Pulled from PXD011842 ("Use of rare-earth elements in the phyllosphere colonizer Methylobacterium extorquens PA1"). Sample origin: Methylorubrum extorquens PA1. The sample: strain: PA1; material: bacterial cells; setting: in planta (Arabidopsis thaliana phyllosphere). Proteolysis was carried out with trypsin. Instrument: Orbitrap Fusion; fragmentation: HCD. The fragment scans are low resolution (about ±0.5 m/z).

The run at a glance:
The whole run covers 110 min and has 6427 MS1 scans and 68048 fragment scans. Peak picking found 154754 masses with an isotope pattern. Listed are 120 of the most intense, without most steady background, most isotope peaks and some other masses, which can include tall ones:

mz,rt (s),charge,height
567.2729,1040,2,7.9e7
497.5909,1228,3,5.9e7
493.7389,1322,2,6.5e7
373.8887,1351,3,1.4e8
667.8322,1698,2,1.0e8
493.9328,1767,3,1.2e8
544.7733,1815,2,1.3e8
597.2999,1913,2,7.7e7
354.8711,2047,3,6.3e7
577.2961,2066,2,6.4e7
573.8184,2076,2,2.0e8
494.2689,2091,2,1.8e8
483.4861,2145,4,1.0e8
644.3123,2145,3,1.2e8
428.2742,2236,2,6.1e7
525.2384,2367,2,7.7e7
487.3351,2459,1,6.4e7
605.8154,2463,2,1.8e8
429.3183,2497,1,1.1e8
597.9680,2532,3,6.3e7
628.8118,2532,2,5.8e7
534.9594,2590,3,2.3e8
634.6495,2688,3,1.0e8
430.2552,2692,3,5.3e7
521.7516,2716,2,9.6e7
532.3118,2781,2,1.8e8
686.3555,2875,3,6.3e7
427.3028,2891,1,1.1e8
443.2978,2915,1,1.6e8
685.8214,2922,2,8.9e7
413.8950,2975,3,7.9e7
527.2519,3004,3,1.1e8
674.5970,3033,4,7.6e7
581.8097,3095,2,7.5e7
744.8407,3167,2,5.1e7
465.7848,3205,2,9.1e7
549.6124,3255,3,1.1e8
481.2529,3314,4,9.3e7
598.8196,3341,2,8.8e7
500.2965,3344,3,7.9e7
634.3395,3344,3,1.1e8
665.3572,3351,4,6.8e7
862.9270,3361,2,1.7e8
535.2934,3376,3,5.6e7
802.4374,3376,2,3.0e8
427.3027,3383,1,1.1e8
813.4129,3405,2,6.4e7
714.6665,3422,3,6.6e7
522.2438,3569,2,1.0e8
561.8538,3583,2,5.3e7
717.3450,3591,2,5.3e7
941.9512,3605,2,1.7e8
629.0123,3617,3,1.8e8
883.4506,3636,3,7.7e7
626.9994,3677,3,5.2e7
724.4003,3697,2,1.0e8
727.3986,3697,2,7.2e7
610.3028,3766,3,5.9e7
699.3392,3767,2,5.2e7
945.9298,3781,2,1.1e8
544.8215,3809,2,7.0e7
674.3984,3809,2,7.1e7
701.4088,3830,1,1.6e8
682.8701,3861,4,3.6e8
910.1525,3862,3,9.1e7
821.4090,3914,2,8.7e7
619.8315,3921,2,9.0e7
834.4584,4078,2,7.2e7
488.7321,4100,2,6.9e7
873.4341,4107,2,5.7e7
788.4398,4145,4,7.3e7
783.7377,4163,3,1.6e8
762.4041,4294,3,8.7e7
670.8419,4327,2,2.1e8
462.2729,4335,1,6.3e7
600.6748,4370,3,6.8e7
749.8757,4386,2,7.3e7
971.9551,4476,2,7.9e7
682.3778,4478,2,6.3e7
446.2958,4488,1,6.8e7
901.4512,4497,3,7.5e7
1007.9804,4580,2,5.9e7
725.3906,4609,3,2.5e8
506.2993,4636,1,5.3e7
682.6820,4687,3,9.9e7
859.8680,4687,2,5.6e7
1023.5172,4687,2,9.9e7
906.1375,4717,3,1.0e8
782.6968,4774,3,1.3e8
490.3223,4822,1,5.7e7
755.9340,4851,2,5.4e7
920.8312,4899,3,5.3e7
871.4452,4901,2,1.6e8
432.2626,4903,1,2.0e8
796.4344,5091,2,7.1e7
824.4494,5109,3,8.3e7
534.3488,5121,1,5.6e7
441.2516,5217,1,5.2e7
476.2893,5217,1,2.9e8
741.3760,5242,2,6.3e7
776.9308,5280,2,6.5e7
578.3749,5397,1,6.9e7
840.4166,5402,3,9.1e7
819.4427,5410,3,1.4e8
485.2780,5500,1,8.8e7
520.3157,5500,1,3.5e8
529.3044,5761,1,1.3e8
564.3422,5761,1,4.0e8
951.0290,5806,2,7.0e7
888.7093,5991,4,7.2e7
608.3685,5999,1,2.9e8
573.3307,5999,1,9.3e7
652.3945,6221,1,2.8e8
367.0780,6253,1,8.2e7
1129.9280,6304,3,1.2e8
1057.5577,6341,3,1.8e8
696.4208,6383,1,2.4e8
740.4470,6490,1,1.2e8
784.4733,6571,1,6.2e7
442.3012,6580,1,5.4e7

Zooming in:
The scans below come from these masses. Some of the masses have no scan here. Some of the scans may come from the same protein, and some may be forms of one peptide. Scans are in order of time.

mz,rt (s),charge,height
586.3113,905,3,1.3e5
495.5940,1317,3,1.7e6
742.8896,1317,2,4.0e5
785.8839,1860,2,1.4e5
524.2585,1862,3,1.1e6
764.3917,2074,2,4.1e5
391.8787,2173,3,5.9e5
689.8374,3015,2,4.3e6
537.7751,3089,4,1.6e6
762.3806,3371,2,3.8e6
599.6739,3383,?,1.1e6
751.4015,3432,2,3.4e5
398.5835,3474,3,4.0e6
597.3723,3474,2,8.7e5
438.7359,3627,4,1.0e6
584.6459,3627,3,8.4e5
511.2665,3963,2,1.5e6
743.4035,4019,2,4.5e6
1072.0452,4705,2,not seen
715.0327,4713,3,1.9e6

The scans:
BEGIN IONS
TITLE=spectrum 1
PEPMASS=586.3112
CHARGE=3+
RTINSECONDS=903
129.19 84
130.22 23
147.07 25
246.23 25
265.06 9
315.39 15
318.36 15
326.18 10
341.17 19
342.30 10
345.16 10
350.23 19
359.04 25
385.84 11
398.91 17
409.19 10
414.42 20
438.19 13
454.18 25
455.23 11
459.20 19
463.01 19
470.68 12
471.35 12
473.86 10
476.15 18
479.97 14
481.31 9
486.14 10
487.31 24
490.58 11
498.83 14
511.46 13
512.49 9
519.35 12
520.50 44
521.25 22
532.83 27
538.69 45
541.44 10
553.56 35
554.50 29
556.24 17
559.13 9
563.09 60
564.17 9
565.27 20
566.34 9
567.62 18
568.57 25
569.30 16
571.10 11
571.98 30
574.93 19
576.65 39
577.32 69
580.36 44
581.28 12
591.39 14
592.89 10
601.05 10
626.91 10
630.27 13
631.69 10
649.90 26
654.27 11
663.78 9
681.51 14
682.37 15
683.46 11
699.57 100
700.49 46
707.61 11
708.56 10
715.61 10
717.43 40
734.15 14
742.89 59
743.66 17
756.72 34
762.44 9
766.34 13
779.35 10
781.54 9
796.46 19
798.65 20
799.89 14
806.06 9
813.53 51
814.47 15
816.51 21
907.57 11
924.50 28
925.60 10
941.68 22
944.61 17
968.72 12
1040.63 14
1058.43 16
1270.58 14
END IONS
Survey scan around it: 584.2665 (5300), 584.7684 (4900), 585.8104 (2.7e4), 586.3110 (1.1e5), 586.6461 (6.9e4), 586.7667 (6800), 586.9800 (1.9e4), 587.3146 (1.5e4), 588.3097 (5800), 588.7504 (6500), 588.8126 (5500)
Peaks accounted for: 147.07 y1 +K | 246.23 y2 +V | 487.31 y4 +KI | 699.57 y6 +PD | 813.53 y7 +N | 941.68 y8 +Q | 471.35 y8 2+ | 1040.63 y9 +V | 592.89 y11 2+ +GS | 649.90 y12 2+ +N | 707.61 y13 2+ +D | 742.89 y14 2+ +A | 538.69 y15 3+ +K | 459.20 b5 | 630.27 b7 +NG | 717.43 b8 +S | 816.51 b9 +V | 944.61 b10 +Q | 1058.43 b11 +N | 1270.58 b13 +PD | 756.72 b15 2+ +KI | 806.06 b16 2+ +V | 129.19 y1-H2O | 681.51 y6-H2O | 326.18 b4-H2O | 350.23 b8-H2O 2+ or y6 2+ | 580.36 precursor-H2O 3+ | 700.49 y6 M+1 | 814.47 y7 M+1
Leading candidate: GSKADNGSVQNPDKIVK, probability 99%

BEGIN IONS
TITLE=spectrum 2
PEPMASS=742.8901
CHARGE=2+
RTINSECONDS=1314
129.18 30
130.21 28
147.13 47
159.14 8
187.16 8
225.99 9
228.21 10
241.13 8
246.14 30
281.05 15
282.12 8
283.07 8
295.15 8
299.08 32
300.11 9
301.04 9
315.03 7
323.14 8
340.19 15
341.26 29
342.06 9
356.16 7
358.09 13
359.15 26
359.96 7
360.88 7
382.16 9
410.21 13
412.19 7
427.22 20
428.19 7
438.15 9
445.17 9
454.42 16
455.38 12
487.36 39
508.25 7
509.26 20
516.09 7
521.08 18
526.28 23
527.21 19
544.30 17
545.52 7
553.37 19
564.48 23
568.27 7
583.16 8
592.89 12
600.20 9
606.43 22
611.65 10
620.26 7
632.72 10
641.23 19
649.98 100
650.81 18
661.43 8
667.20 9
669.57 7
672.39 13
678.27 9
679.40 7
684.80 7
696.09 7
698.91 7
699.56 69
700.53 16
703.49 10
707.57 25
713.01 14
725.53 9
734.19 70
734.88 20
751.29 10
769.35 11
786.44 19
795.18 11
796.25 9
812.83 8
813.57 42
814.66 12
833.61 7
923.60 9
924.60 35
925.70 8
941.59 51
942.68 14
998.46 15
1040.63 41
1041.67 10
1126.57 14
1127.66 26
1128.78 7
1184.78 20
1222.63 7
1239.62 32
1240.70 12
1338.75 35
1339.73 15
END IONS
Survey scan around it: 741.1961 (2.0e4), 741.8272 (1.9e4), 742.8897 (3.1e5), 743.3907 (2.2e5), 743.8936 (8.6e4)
Relative to scan 1, the neutral mass is about 272.15 Da lighter. Shared peaks include scan 1's y4, y6, y7, y8, y9, y11 2+, y12 2+ and y13 2+. Shifted by that mass: that scan's b5 to 187.16 (b2 here), b7 to 358.09 (b4 here), b8 to 445.17 (b5 here), b9 to 544.30 (b6 here), b10 to 672.39 (b7 here).
Peaks accounted for: 147.13 y1 +K | 246.14 y2 +V | 359.15 y3 +I | 487.36 y4 +K | 699.56 y6 +PD | 813.57 y7 +N | 941.59 y8 +Q | 1040.63 y9 +V | 521.08 y9 2+ | 1127.66 y10 +S | 564.48 y10 2+ | 1184.78 y11 +G | 592.89 y11 2+ | 649.98 y12 2+ +N | 707.57 y13 2+ +D | 187.16 b2 +AD | 301.04 b3 +N | 358.09 b4 +G | 445.17 b5 +S | 544.30 b6 +V | 672.39 b7 +Q | 786.44 b8 +N | 998.46 b10 +PD | 1126.57 b11 +K | 1239.62 b12 +I | 1338.75 b13 +V | 129.18 y1-H2O | 228.21 y2-H2O | 923.60 y8-H2O | 283.07 b3-H2O | 340.19 b4-H2O | 427.22 b5-H2O | 526.28 b6-H2O | 769.35 b8-NH3 | 1222.63 b12-NH3 | 159.14 a2 | 341.26 y3-H2O or b4-NH3 | 734.19 precursor-H2O 2+ | 359.96 y3 M+1 | 700.53 y6 M+1 | 814.66 y7 M+1 | 942.68 y8 M+1 | 1041.67 y9 M+1 | 1128.78 y10 M+1 | 1240.70 b12 M+1 | 1339.73 b13 M+1
Leading candidate: ADNGSVQNPDKIVK, probability 99%

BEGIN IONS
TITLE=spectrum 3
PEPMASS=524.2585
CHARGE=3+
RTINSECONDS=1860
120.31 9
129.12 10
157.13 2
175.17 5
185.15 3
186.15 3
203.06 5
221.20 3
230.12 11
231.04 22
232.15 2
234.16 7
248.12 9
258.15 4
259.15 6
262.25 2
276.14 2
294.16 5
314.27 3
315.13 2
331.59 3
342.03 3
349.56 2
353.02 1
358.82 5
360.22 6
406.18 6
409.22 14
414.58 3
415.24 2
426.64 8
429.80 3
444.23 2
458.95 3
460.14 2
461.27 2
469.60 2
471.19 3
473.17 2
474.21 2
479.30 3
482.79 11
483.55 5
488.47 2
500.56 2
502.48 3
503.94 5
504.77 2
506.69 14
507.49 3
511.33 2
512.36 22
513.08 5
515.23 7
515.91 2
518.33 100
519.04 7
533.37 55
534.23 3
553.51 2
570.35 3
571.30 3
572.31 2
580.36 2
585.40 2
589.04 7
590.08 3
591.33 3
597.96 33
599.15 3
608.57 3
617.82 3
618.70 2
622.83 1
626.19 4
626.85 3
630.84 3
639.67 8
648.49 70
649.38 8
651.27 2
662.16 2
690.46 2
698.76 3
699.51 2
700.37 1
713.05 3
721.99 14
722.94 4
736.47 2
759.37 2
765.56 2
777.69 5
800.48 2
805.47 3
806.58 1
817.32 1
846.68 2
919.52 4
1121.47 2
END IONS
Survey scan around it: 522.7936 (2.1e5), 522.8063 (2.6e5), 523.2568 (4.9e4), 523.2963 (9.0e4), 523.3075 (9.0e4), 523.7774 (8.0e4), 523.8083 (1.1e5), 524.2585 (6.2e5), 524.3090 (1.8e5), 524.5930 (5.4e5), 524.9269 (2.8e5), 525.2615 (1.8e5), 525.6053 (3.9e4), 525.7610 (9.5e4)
Peaks accounted for: 175.17 y1 +R | 230.12 y3 2+ +QR | 409.22 y6 2+ +TEQ | 482.79 y7 2+ +F | 533.37 y8 2+ +T | 597.96 y9 2+ +E | 648.49 y10 2+ +T | 721.99 y11 2+ +F | 570.35 y4-NH3 | 258.15 b2-H2O | 259.15 b2-NH3 | 248.12 a2 | 639.67 y10-H2O 2+ or y10-NH3 2+ | 518.33 precursor-H2O 3+ | 120.31 F immonium
Leading candidate: QFTETFTEQQRR, probability 99%

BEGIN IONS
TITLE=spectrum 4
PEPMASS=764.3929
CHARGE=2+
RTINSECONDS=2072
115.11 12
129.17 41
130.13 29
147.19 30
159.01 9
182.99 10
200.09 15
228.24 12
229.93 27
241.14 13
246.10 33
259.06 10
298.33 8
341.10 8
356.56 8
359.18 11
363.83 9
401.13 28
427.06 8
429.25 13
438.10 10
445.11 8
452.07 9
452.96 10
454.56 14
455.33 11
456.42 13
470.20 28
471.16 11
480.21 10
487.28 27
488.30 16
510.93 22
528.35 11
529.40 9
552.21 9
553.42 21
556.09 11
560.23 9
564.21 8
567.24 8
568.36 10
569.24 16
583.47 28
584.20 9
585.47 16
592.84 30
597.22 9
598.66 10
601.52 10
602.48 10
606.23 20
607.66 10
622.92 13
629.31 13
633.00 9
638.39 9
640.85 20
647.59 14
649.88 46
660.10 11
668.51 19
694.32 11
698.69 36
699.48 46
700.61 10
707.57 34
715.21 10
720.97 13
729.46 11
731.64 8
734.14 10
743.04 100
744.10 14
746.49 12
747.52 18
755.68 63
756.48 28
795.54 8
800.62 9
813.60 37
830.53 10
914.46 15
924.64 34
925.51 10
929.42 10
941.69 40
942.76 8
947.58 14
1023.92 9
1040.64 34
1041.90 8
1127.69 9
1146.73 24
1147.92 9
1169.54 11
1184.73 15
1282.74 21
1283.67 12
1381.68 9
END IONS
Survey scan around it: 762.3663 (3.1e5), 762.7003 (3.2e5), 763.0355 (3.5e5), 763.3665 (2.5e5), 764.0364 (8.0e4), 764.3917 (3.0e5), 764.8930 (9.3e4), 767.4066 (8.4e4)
Relative to scan 2, this peptide measures about 43.01 Da heavier. Shared peaks include scan 2's y8, y9, y10, y10 2+, y11, y11 2+, y12 2+ and y13 2+. Shifted by that mass: scan 2's b2 to 229.93, b4 to 401.13, b7 to 715.21, b11 to 1169.54, b12 to 1282.74.
Peaks accounted for: 147.19 y1 +K | 246.10 y2 +V | 359.18 y3 +I | 487.28 y4 +K | 602.48 y5 +D | 699.48 y6 +P | 813.60 y7 +N | 941.69 y8 +Q | 1040.64 y9 +V | 1127.69 y10 +S | 564.21 y10 2+ | 1184.73 y11 +G | 592.84 y11 2+ | 649.88 y12 2+ +N | 707.57 y13 2+ +D | 115.11 b1 +(+43.01)-A | 229.93 b2 +D | 401.13 b4 +NG | 715.21 b7 +SVQ | 1169.54 b11 | 1282.74 b12 +I | 1381.68 b13 +V | 129.17 y1-H2O | 228.24 y2-H2O | 341.10 y3-H2O | 795.54 y7-H2O | 470.20 b5-H2O | 569.24 b6-H2O | 585.47 y5-NH3 or b11 2+ | 755.68 precursor-H2O 2+ | 700.61 y6 M+1 | 942.76 y8 M+1 | 1283.67 b12 M+1
Leading candidate: (+43.01)-ADNGSVQNPDKIVK, probability 85%

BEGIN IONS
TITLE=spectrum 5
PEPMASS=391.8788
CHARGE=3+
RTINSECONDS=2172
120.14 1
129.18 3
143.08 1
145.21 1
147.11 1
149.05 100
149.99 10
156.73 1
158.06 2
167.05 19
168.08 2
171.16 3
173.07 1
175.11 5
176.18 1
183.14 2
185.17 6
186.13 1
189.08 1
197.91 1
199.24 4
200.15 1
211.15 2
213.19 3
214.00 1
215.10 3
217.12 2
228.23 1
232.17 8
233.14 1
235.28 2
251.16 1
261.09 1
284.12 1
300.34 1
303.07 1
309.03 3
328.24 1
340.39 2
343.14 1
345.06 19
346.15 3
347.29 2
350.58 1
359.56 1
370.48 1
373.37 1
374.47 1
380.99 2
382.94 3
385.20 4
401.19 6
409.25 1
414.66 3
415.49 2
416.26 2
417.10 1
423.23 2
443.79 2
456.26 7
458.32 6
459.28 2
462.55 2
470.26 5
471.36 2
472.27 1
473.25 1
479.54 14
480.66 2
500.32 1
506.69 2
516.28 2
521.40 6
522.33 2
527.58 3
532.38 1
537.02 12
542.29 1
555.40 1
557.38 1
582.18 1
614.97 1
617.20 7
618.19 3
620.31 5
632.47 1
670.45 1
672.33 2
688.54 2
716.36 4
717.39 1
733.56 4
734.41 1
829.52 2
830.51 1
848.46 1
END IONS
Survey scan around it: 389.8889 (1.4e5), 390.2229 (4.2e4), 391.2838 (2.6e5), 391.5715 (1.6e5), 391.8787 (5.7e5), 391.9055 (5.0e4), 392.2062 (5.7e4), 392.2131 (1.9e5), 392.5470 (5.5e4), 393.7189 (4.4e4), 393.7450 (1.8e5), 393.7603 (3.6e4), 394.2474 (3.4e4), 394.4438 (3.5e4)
Peaks accounted for: 175.11 y1 +R | 232.17 y2 +G | 345.06 y3 +L | 458.32 y4 +L | 479.54 y8 2+ | 537.02 y9 2+ +D | 217.12 b2 +TD | 617.20 b5 +ERD | 716.36 b6 +V | 158.06 y1-NH3 | 215.10 y2-NH3 | 459.28 y4 M+1 | 618.19 b5 M+1 | 717.39 b6 M+1
Leading candidate: TDERDVLLGR, probability 99%

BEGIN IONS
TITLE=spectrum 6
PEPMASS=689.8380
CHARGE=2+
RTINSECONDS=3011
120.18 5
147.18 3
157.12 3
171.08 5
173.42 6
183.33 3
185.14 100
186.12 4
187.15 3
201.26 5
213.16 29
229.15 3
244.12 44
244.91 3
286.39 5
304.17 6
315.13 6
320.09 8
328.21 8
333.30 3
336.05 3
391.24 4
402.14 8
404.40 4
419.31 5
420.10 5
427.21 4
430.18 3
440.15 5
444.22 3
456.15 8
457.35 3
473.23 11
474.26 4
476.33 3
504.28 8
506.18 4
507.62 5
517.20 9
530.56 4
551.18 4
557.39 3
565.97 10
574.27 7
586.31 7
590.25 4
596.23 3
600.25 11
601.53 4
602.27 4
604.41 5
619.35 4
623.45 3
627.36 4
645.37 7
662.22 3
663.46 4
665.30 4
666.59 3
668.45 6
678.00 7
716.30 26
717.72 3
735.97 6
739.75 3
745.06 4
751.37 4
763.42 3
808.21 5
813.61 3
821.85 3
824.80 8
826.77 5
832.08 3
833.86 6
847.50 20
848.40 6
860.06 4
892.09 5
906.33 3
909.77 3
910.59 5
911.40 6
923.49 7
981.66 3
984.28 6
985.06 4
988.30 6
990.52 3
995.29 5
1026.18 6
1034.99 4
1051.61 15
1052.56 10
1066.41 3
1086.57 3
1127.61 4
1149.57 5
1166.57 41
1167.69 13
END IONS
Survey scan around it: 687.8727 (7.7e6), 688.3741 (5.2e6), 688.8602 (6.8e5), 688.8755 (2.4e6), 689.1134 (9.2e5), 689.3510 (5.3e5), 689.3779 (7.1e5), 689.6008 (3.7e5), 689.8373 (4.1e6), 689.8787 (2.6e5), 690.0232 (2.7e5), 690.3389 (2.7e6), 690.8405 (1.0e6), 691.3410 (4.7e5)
Peaks accounted for: 147.18 y1 +K | 244.12 y2 +P | 517.20 y5 +TGD | 716.30 y7 +AQ | 847.50 y8 +M | 1051.61 y10 +GF | 1166.57 y11 +D | 213.16 b2 +VI | 328.21 b3 +D | 663.46 b6 +GFM | 627.36 y6-H2O | 185.14 a2 | 504.28 a5 | 120.18 F immonium | 848.40 y8 M+1 | 1052.56 y10 M+1 | 1167.69 y11 M+1
Leading candidate: VIDGFMAQTGDPK, probability 99%

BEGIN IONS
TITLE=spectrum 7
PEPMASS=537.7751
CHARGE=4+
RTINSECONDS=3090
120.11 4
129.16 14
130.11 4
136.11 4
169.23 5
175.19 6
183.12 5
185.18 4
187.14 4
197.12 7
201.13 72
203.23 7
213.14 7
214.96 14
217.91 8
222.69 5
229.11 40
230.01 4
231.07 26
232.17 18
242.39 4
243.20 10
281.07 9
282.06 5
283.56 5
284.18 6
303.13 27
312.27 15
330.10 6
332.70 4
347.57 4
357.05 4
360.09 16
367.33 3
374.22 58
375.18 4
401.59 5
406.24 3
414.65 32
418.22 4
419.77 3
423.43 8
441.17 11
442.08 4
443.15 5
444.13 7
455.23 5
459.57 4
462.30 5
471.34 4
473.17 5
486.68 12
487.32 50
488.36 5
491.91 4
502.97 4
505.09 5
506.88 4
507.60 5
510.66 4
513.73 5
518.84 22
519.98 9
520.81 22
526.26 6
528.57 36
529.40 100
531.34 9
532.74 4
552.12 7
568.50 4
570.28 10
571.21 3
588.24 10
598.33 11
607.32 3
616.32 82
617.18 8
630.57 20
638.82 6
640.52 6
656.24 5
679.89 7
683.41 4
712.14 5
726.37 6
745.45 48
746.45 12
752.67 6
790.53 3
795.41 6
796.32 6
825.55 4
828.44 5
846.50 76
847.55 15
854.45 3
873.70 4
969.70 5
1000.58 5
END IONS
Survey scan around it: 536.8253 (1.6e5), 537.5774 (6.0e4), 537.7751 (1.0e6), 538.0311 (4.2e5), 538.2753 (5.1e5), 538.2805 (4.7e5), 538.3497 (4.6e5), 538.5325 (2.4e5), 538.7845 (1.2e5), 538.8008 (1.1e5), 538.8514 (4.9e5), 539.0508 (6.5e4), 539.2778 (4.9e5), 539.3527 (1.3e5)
Peaks accounted for: 175.19 y1 +R | 232.17 y2 +G | 303.13 y3 +A | 374.22 y4 +A | 616.32 y6 +QN | 846.50 y17 2+ | 187.14 b2 +DA | 229.11 b5 2+ +AQA | 598.33 y6-H2O | 375.18 y4 M+1 | 617.18 y6 M+1
Leading candidate: DAAQAAGRPQNAAGRPQNAAGR, probability 98%

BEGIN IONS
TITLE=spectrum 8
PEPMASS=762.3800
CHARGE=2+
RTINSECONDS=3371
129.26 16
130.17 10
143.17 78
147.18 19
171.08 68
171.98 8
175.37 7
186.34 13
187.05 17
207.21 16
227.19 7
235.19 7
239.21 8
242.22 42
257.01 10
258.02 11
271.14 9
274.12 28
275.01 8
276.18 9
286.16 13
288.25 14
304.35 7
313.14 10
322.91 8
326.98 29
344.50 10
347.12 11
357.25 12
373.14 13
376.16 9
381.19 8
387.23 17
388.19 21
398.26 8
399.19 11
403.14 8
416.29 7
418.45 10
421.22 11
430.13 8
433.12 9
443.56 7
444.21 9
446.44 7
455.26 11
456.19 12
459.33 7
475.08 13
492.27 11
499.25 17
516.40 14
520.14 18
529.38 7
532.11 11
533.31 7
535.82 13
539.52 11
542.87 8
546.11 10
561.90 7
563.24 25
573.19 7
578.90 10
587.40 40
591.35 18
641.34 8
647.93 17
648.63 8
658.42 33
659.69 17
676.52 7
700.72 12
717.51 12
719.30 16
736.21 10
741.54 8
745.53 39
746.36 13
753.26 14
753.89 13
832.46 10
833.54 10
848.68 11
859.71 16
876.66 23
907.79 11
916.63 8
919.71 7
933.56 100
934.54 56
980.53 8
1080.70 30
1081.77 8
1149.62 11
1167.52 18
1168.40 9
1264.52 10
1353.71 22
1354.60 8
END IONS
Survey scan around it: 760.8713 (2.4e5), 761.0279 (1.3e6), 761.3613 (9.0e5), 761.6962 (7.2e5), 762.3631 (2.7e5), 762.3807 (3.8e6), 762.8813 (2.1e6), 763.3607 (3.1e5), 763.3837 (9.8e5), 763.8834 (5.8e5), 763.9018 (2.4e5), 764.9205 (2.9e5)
Peaks accounted for: 147.18 y1 +K | 388.19 y3 +LQ | 516.40 y4 +Q | 587.40 y5 +A | 658.42 y6 +A | 745.53 y7 +S | 876.66 y8 +M | 933.56 y9 +G | 1080.70 y10 +F | 1167.52 y11 +S | 1353.71 y13 +AD | 171.08 b2 +AV | 242.22 b3 +A | 357.25 b4 +D | 444.21 b5 +S | 591.35 b6 +F | 916.63 y9-NH3 | 1149.62 y11-H2O | 573.19 b6-H2O | 143.17 a2 | 416.29 a5 | 563.24 a6 | 980.53 a11 | 746.36 y7 M+1 | 934.54 y9 M+1 | 1081.77 y10 M+1 | 1168.40 y11 M+1 | 1354.60 y13 M+1
Leading candidate: AVADSFGMSAAQLQK, probability 99%

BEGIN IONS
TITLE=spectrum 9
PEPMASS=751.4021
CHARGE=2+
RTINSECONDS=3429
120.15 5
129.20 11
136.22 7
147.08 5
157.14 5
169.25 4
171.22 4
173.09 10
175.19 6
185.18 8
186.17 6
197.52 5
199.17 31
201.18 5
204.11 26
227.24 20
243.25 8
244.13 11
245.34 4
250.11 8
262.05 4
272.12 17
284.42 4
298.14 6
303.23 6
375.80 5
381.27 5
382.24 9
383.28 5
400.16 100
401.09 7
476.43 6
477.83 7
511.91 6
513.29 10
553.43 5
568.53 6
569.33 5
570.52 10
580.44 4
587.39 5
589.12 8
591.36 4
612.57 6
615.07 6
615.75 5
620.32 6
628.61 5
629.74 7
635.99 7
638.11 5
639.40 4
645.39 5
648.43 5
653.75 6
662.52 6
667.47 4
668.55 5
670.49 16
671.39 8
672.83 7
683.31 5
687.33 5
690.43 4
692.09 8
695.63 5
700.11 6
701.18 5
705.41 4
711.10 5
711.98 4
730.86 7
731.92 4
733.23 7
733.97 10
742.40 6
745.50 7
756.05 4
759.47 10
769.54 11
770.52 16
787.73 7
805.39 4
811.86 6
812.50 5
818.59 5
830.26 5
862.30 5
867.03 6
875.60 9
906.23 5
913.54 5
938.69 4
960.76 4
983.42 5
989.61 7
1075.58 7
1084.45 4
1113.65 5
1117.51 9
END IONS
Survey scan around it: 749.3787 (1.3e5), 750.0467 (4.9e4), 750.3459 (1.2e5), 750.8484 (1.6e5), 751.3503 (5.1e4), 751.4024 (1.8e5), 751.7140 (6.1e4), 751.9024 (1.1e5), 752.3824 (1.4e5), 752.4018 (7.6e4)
Peaks accounted for: 147.08 y1 +K | 204.11 y2 +G | 303.23 y3 +V | 400.16 y4 +P | 513.29 y5 +I | 759.47 y7 +M(+15.99)V | 227.24 b2 +LL | 298.14 b3 +A | 129.20 y1-H2O | 382.24 y4-H2O | 381.27 b4-H2O | 1084.45 b10-H2O | 199.17 a2 | 401.09 y4 M+1
Leading candidate: LLATDNDM(+15.99)VIPVGK, probability 99%

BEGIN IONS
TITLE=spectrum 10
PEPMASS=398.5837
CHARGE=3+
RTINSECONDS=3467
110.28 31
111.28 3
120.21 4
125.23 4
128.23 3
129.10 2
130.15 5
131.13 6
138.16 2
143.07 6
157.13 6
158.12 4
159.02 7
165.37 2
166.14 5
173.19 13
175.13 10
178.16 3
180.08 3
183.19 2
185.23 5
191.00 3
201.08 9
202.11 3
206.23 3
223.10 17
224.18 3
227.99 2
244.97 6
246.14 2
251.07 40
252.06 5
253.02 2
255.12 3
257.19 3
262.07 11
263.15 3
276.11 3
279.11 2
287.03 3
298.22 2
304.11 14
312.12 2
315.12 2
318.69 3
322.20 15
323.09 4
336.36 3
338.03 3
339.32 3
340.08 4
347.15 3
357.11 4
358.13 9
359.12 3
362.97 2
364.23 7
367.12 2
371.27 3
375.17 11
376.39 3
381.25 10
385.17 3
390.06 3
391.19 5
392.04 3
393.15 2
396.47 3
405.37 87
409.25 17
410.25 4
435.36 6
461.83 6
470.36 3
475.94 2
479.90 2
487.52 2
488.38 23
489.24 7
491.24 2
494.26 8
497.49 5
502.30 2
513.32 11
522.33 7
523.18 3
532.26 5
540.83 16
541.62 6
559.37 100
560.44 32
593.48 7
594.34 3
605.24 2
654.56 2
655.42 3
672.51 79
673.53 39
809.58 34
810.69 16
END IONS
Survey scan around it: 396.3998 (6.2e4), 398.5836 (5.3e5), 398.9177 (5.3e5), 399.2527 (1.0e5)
Peaks accounted for: 175.13 y1 +R | 262.07 y2 +S | 375.17 y3 +L | 488.38 y4 +I | 559.37 y5 +A | 672.51 y6 +L | 809.58 y7 +H | 405.37 y7 2+ | 540.83 y10 2+ +SAI | 201.08 b2 +IS | 385.17 b4 +AI | 522.33 b5 +H | 358.13 y3-NH3 | 173.19 a2 | 110.28 H immonium | 359.12 y3-NH3 M+1 | 489.24 y4 M+1 | 523.18 b5 M+1 | 560.44 y5 M+1 | 673.53 y6 M+1 | 810.69 y7 M+1
Leading candidate: ISAIHLAILSR, probability 99%

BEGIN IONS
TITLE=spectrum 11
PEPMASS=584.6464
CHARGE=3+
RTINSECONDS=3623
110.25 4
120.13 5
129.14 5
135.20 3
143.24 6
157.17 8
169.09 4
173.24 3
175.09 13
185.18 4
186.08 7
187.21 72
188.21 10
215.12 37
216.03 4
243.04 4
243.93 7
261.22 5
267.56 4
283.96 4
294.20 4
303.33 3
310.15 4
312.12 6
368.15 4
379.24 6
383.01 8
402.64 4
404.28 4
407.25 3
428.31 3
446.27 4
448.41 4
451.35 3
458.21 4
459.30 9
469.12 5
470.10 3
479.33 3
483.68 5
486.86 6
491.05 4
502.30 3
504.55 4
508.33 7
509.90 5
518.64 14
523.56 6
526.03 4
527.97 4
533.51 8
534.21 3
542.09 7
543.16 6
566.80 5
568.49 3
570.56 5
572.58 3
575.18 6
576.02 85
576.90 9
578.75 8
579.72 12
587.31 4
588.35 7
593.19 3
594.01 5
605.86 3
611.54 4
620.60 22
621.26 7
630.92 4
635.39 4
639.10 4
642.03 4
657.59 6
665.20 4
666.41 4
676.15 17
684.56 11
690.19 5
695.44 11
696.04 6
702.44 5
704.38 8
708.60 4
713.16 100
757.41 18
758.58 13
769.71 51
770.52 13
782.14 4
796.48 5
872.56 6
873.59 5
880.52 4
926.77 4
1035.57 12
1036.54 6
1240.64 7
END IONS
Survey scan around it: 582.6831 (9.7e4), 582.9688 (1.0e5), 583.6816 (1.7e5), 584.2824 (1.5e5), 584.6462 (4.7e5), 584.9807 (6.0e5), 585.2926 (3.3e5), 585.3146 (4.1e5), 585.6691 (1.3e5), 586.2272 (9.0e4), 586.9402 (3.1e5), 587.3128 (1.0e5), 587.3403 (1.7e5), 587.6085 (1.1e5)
Peaks accounted for: 175.09 y1 +R | 312.12 y2 +H | 459.30 y3 +F | 587.31 y4 +K | 757.41 y6 +GL | 1035.57 y8 +YD | 518.64 y8 2+ | 620.60 y10 2+ +GF | 684.56 y11 2+ +Q | 713.16 y12 2+ +G | 769.71 y13 2+ +I | 215.12 b2 +TL | 880.52 b8 | 310.15 b3-H2O | 187.21 a2 | 578.75 precursor-H2O 3+ | 120.13 F immonium | 1036.54 y8 M+1
Leading candidate: TLIGQGFYDGLKFHR, probability 99%

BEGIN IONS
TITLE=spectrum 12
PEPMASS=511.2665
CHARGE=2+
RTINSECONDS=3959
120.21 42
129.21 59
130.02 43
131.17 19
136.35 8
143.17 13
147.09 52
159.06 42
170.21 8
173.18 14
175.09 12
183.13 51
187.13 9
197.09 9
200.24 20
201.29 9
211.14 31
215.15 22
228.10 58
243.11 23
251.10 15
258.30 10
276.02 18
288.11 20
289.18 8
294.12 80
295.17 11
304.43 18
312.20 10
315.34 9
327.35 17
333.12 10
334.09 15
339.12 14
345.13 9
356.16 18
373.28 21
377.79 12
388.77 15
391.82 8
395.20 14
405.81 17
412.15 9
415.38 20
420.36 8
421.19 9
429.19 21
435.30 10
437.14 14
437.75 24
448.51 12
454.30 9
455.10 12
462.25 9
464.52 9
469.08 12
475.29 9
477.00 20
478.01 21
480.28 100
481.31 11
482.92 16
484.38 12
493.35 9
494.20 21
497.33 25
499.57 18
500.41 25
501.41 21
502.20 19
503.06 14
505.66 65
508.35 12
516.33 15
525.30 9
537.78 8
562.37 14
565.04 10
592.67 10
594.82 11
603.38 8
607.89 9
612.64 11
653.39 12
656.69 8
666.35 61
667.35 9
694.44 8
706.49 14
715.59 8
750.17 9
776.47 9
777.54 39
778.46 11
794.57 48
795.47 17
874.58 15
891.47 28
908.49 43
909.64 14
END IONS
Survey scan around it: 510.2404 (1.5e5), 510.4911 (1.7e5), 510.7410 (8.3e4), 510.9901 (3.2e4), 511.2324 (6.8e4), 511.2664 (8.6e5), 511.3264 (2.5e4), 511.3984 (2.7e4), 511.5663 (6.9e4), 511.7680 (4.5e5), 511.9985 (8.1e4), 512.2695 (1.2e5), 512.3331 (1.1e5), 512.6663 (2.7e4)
Peaks accounted for: 147.09 y1 +K | 294.12 y2 +F | 480.28 y3 +W | 666.35 y4 +W | 794.57 y5 +Q | 908.49 y6 +N | 228.10 b2 +LN | 356.16 b3 +Q | 129.21 y1-H2O | 462.25 y3-H2O | 891.47 y6-NH3 | 211.14 b2-NH3 | 339.12 b3-NH3 | 525.30 b4-NH3 | 200.24 a2 | 120.21 F immonium | 159.06 W immonium | 481.31 y3 M+1 | 667.35 y4 M+1 | 795.47 y5 M+1 | 909.64 y6 M+1
Leading candidate: LNQWWFK, probability 99%

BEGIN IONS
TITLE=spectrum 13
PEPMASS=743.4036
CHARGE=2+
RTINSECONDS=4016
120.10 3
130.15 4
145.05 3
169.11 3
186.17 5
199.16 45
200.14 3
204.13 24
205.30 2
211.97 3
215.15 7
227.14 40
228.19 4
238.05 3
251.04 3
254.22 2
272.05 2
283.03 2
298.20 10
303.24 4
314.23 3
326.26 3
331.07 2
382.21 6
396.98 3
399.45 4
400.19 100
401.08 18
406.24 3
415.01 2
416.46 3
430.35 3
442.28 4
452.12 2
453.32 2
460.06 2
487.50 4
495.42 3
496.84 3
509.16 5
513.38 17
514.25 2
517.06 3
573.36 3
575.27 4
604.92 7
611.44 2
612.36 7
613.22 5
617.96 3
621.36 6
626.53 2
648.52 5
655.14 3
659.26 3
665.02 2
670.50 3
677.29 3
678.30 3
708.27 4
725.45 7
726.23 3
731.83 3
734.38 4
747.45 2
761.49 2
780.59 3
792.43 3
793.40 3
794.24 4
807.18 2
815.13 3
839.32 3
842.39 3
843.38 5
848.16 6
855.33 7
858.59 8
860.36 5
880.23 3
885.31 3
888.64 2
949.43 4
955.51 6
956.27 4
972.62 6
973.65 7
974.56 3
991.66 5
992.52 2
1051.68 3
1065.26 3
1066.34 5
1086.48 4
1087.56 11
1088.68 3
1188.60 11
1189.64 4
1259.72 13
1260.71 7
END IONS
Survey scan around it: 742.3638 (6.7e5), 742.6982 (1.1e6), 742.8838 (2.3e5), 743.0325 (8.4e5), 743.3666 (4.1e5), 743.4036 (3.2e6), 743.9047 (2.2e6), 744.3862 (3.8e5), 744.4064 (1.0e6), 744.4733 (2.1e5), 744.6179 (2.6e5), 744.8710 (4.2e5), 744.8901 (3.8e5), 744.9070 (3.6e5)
Against scan 9, this peptide measures about 16.00 Da lighter. The peaks in common include scan 9's b2, b3, y2, y3, y4 and y5.
Peaks accounted for: 204.13 y2 +GK | 303.24 y3 +V | 400.19 y4 +P | 513.38 y5 +I | 612.36 y6 +V | 858.59 y8 +DM | 972.62 y9 +N | 1087.56 y10 +D | 1188.60 y11 +T | 1259.72 y12 +A | 227.14 b2 +LL | 298.20 b3 +A | 1086.48 b10 | 130.15 y1-NH3 | 186.17 y2-H2O | 611.44 b6-NH3 | 199.16 a2 | 401.08 y4 M+1 | 1088.68 y10 M+1 | 1189.64 y11 M+1 | 1260.71 y12 M+1
Leading candidate: LLATDNDMVIPVGK, probability 99%

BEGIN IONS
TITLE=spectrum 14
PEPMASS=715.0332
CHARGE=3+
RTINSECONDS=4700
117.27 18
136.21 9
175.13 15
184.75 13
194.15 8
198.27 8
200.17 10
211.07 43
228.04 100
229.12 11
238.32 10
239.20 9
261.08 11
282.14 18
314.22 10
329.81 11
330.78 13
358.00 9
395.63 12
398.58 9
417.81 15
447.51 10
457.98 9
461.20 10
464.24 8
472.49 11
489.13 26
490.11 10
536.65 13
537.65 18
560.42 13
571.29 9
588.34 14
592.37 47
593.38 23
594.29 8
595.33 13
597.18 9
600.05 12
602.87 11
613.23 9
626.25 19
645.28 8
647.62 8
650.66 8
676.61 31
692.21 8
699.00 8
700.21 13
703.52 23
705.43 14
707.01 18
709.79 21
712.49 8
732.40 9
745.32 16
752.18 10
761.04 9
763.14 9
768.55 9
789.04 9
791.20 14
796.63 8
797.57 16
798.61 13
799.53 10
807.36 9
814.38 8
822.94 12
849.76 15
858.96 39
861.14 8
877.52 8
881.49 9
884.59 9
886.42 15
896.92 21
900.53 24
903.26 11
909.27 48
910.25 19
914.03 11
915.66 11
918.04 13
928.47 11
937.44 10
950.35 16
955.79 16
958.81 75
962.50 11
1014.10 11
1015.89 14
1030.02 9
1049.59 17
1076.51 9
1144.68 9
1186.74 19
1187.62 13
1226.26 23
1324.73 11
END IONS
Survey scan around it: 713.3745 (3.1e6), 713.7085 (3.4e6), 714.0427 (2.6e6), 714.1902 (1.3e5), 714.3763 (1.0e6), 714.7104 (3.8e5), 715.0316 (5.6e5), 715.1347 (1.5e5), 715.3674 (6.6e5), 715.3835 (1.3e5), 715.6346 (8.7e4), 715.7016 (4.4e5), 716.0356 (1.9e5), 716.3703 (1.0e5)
Peaks accounted for: 261.08 y3 +GGK | 592.37 y6 +PSF | 705.43 y7 +I | 962.50 y9 +WA | 1049.59 y10 +S | 1186.74 y11 +H | 650.66 y12 2+ +I | 700.21 y13 2+ +V | 909.27 y17 2+ | 958.81 y18 2+ +V | 228.04 b2 +VQ | 745.32 b7 | 211.07 b2-NH3 | 200.17 a2 | 593.38 y6 M+1 | 1187.62 y11 M+1
Leading candidate: VQVTSDDVIHSWAIPSFGGK, probability 99%

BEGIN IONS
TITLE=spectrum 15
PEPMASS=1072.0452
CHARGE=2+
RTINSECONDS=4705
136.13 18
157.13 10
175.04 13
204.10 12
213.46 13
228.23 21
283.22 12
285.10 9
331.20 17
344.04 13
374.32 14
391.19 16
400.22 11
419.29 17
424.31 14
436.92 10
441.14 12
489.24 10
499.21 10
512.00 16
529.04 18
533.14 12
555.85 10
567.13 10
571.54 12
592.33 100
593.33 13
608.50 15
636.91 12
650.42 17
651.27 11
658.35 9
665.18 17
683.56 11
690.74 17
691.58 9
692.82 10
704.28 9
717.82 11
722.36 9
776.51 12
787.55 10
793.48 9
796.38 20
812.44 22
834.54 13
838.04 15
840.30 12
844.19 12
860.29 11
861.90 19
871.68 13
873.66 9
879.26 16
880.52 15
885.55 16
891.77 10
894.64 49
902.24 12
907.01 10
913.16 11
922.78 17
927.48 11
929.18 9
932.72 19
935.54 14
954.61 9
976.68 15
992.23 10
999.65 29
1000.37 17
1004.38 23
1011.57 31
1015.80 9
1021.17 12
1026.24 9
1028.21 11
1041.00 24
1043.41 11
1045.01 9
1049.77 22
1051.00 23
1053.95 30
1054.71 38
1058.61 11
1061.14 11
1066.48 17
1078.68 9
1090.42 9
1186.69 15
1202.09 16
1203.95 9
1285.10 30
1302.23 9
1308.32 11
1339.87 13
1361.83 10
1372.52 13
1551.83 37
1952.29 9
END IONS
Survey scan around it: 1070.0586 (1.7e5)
The same neutral mass as scan 14, in a different charge state and at about the same time. Shared peaks include that scan's b2, y6, y10, y11 and y12 2+.
Peaks accounted for: 204.10 y2 +GK | 592.33 y6 | 776.51 y8 +AI | 1049.77 y10 +SW | 1186.69 y11 +H | 650.42 y12 2+ +I | 228.23 b2 +VQ | 1551.83 b14 | 391.19 y4-NH3 | 400.22 a4 | 593.33 y6 M+1
Leading candidate: VQVTSDDVIHSWAIPSFGGK, probability 90%

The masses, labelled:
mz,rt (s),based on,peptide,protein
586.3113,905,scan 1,GSKADNGSVQNPDKIVK,Peptidyl-prolyl cis-trans isomerase (A0A1P8QN12)
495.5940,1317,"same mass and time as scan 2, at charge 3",ADNGSVQNPDKIVK,Peptidyl-prolyl cis-trans isomerase (A0A1P8QN12)
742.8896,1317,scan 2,ADNGSVQNPDKIVK,Peptidyl-prolyl cis-trans isomerase (A0A1P8QN12)
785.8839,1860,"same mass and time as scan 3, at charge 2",QFTETFTEQQRR,Helix-turn-helix domain-containing protein (A0A2N9APF3)
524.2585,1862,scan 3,QFTETFTEQQRR,Helix-turn-helix domain-containing protein (A0A2N9APF3)
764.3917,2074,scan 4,(+43.01)-ADNGSVQNPDKIVK,Peptidyl-prolyl cis-trans isomerase (A0A1P8QN12)
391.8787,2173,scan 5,TDERDVLLGR,Helix-turn-helix domain-containing protein (A0A2N9APF3)
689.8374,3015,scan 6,VIDGFMAQTGDPK,Peptidyl-prolyl cis-trans isomerase (A0A1P8QN12)
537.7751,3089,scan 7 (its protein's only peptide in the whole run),DAAQAAGRPQNAAGRPQNAAGR,Transcriptional regulator (A0A1P8QPI1) (rests on one peptide)
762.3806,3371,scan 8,AVADSFGMSAAQLQK,Helix-turn-helix domain-containing protein (A0A2N9APF3)
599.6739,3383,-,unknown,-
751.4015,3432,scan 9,LLATDNDM(+15.99)VIPVGK,Cytochrome c oxidase subunit 2 (B7KVJ9)
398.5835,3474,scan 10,ISAIHLAILSR,Helix-turn-helix domain-containing protein (A0A2N9APF3)
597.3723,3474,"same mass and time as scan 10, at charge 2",ISAIHLAILSR,Helix-turn-helix domain-containing protein (A0A2N9APF3)
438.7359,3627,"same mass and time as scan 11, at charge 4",TLIGQGFYDGLKFHR,Peptidyl-prolyl cis-trans isomerase (A0A1P8QN12)
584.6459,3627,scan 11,TLIGQGFYDGLKFHR,Peptidyl-prolyl cis-trans isomerase (A0A1P8QN12)
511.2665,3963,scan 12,LNQWWFK,Cytochrome c oxidase subunit 2 (B7KVJ9)
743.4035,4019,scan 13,LLATDNDMVIPVGK,Cytochrome c oxidase subunit 2 (B7KVJ9)
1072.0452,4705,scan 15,VQVTSDDVIHSWAIPSFGGK,Cytochrome c oxidase subunit 2 (B7KVJ9)
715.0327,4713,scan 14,VQVTSDDVIHSWAIPSFGGK,Cytochrome c oxidase subunit 2 (B7KVJ9)

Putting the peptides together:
- Scans 1, 2, 4, 6 and 11: 4 peptides of Peptidyl-prolyl cis-trans isomerase (KEC54_26210, A0A1P8QN12, Methylorubrum extorquens). These scans cover residues 55-82 and 156-172 of its 180 residues.
- Scans 3, 5, 8 and 10: 4 peptides of Helix-turn-helix domain-containing protein (KEC54_18205, A0A2N9APF3, Methylorubrum extorquens). These scans cover residues 6-15, 30-44, 52-62 and 109-120 of its 135 residues.
- Scans 9, 12, 13, 14 and 15: 3 peptides of Cytochrome c oxidase subunit 2 (Mchl_3587, B7KVJ9, Methylorubrum extorquens). These scans cover residues 171-184, 188-207 and 215-221 of its 279 residues.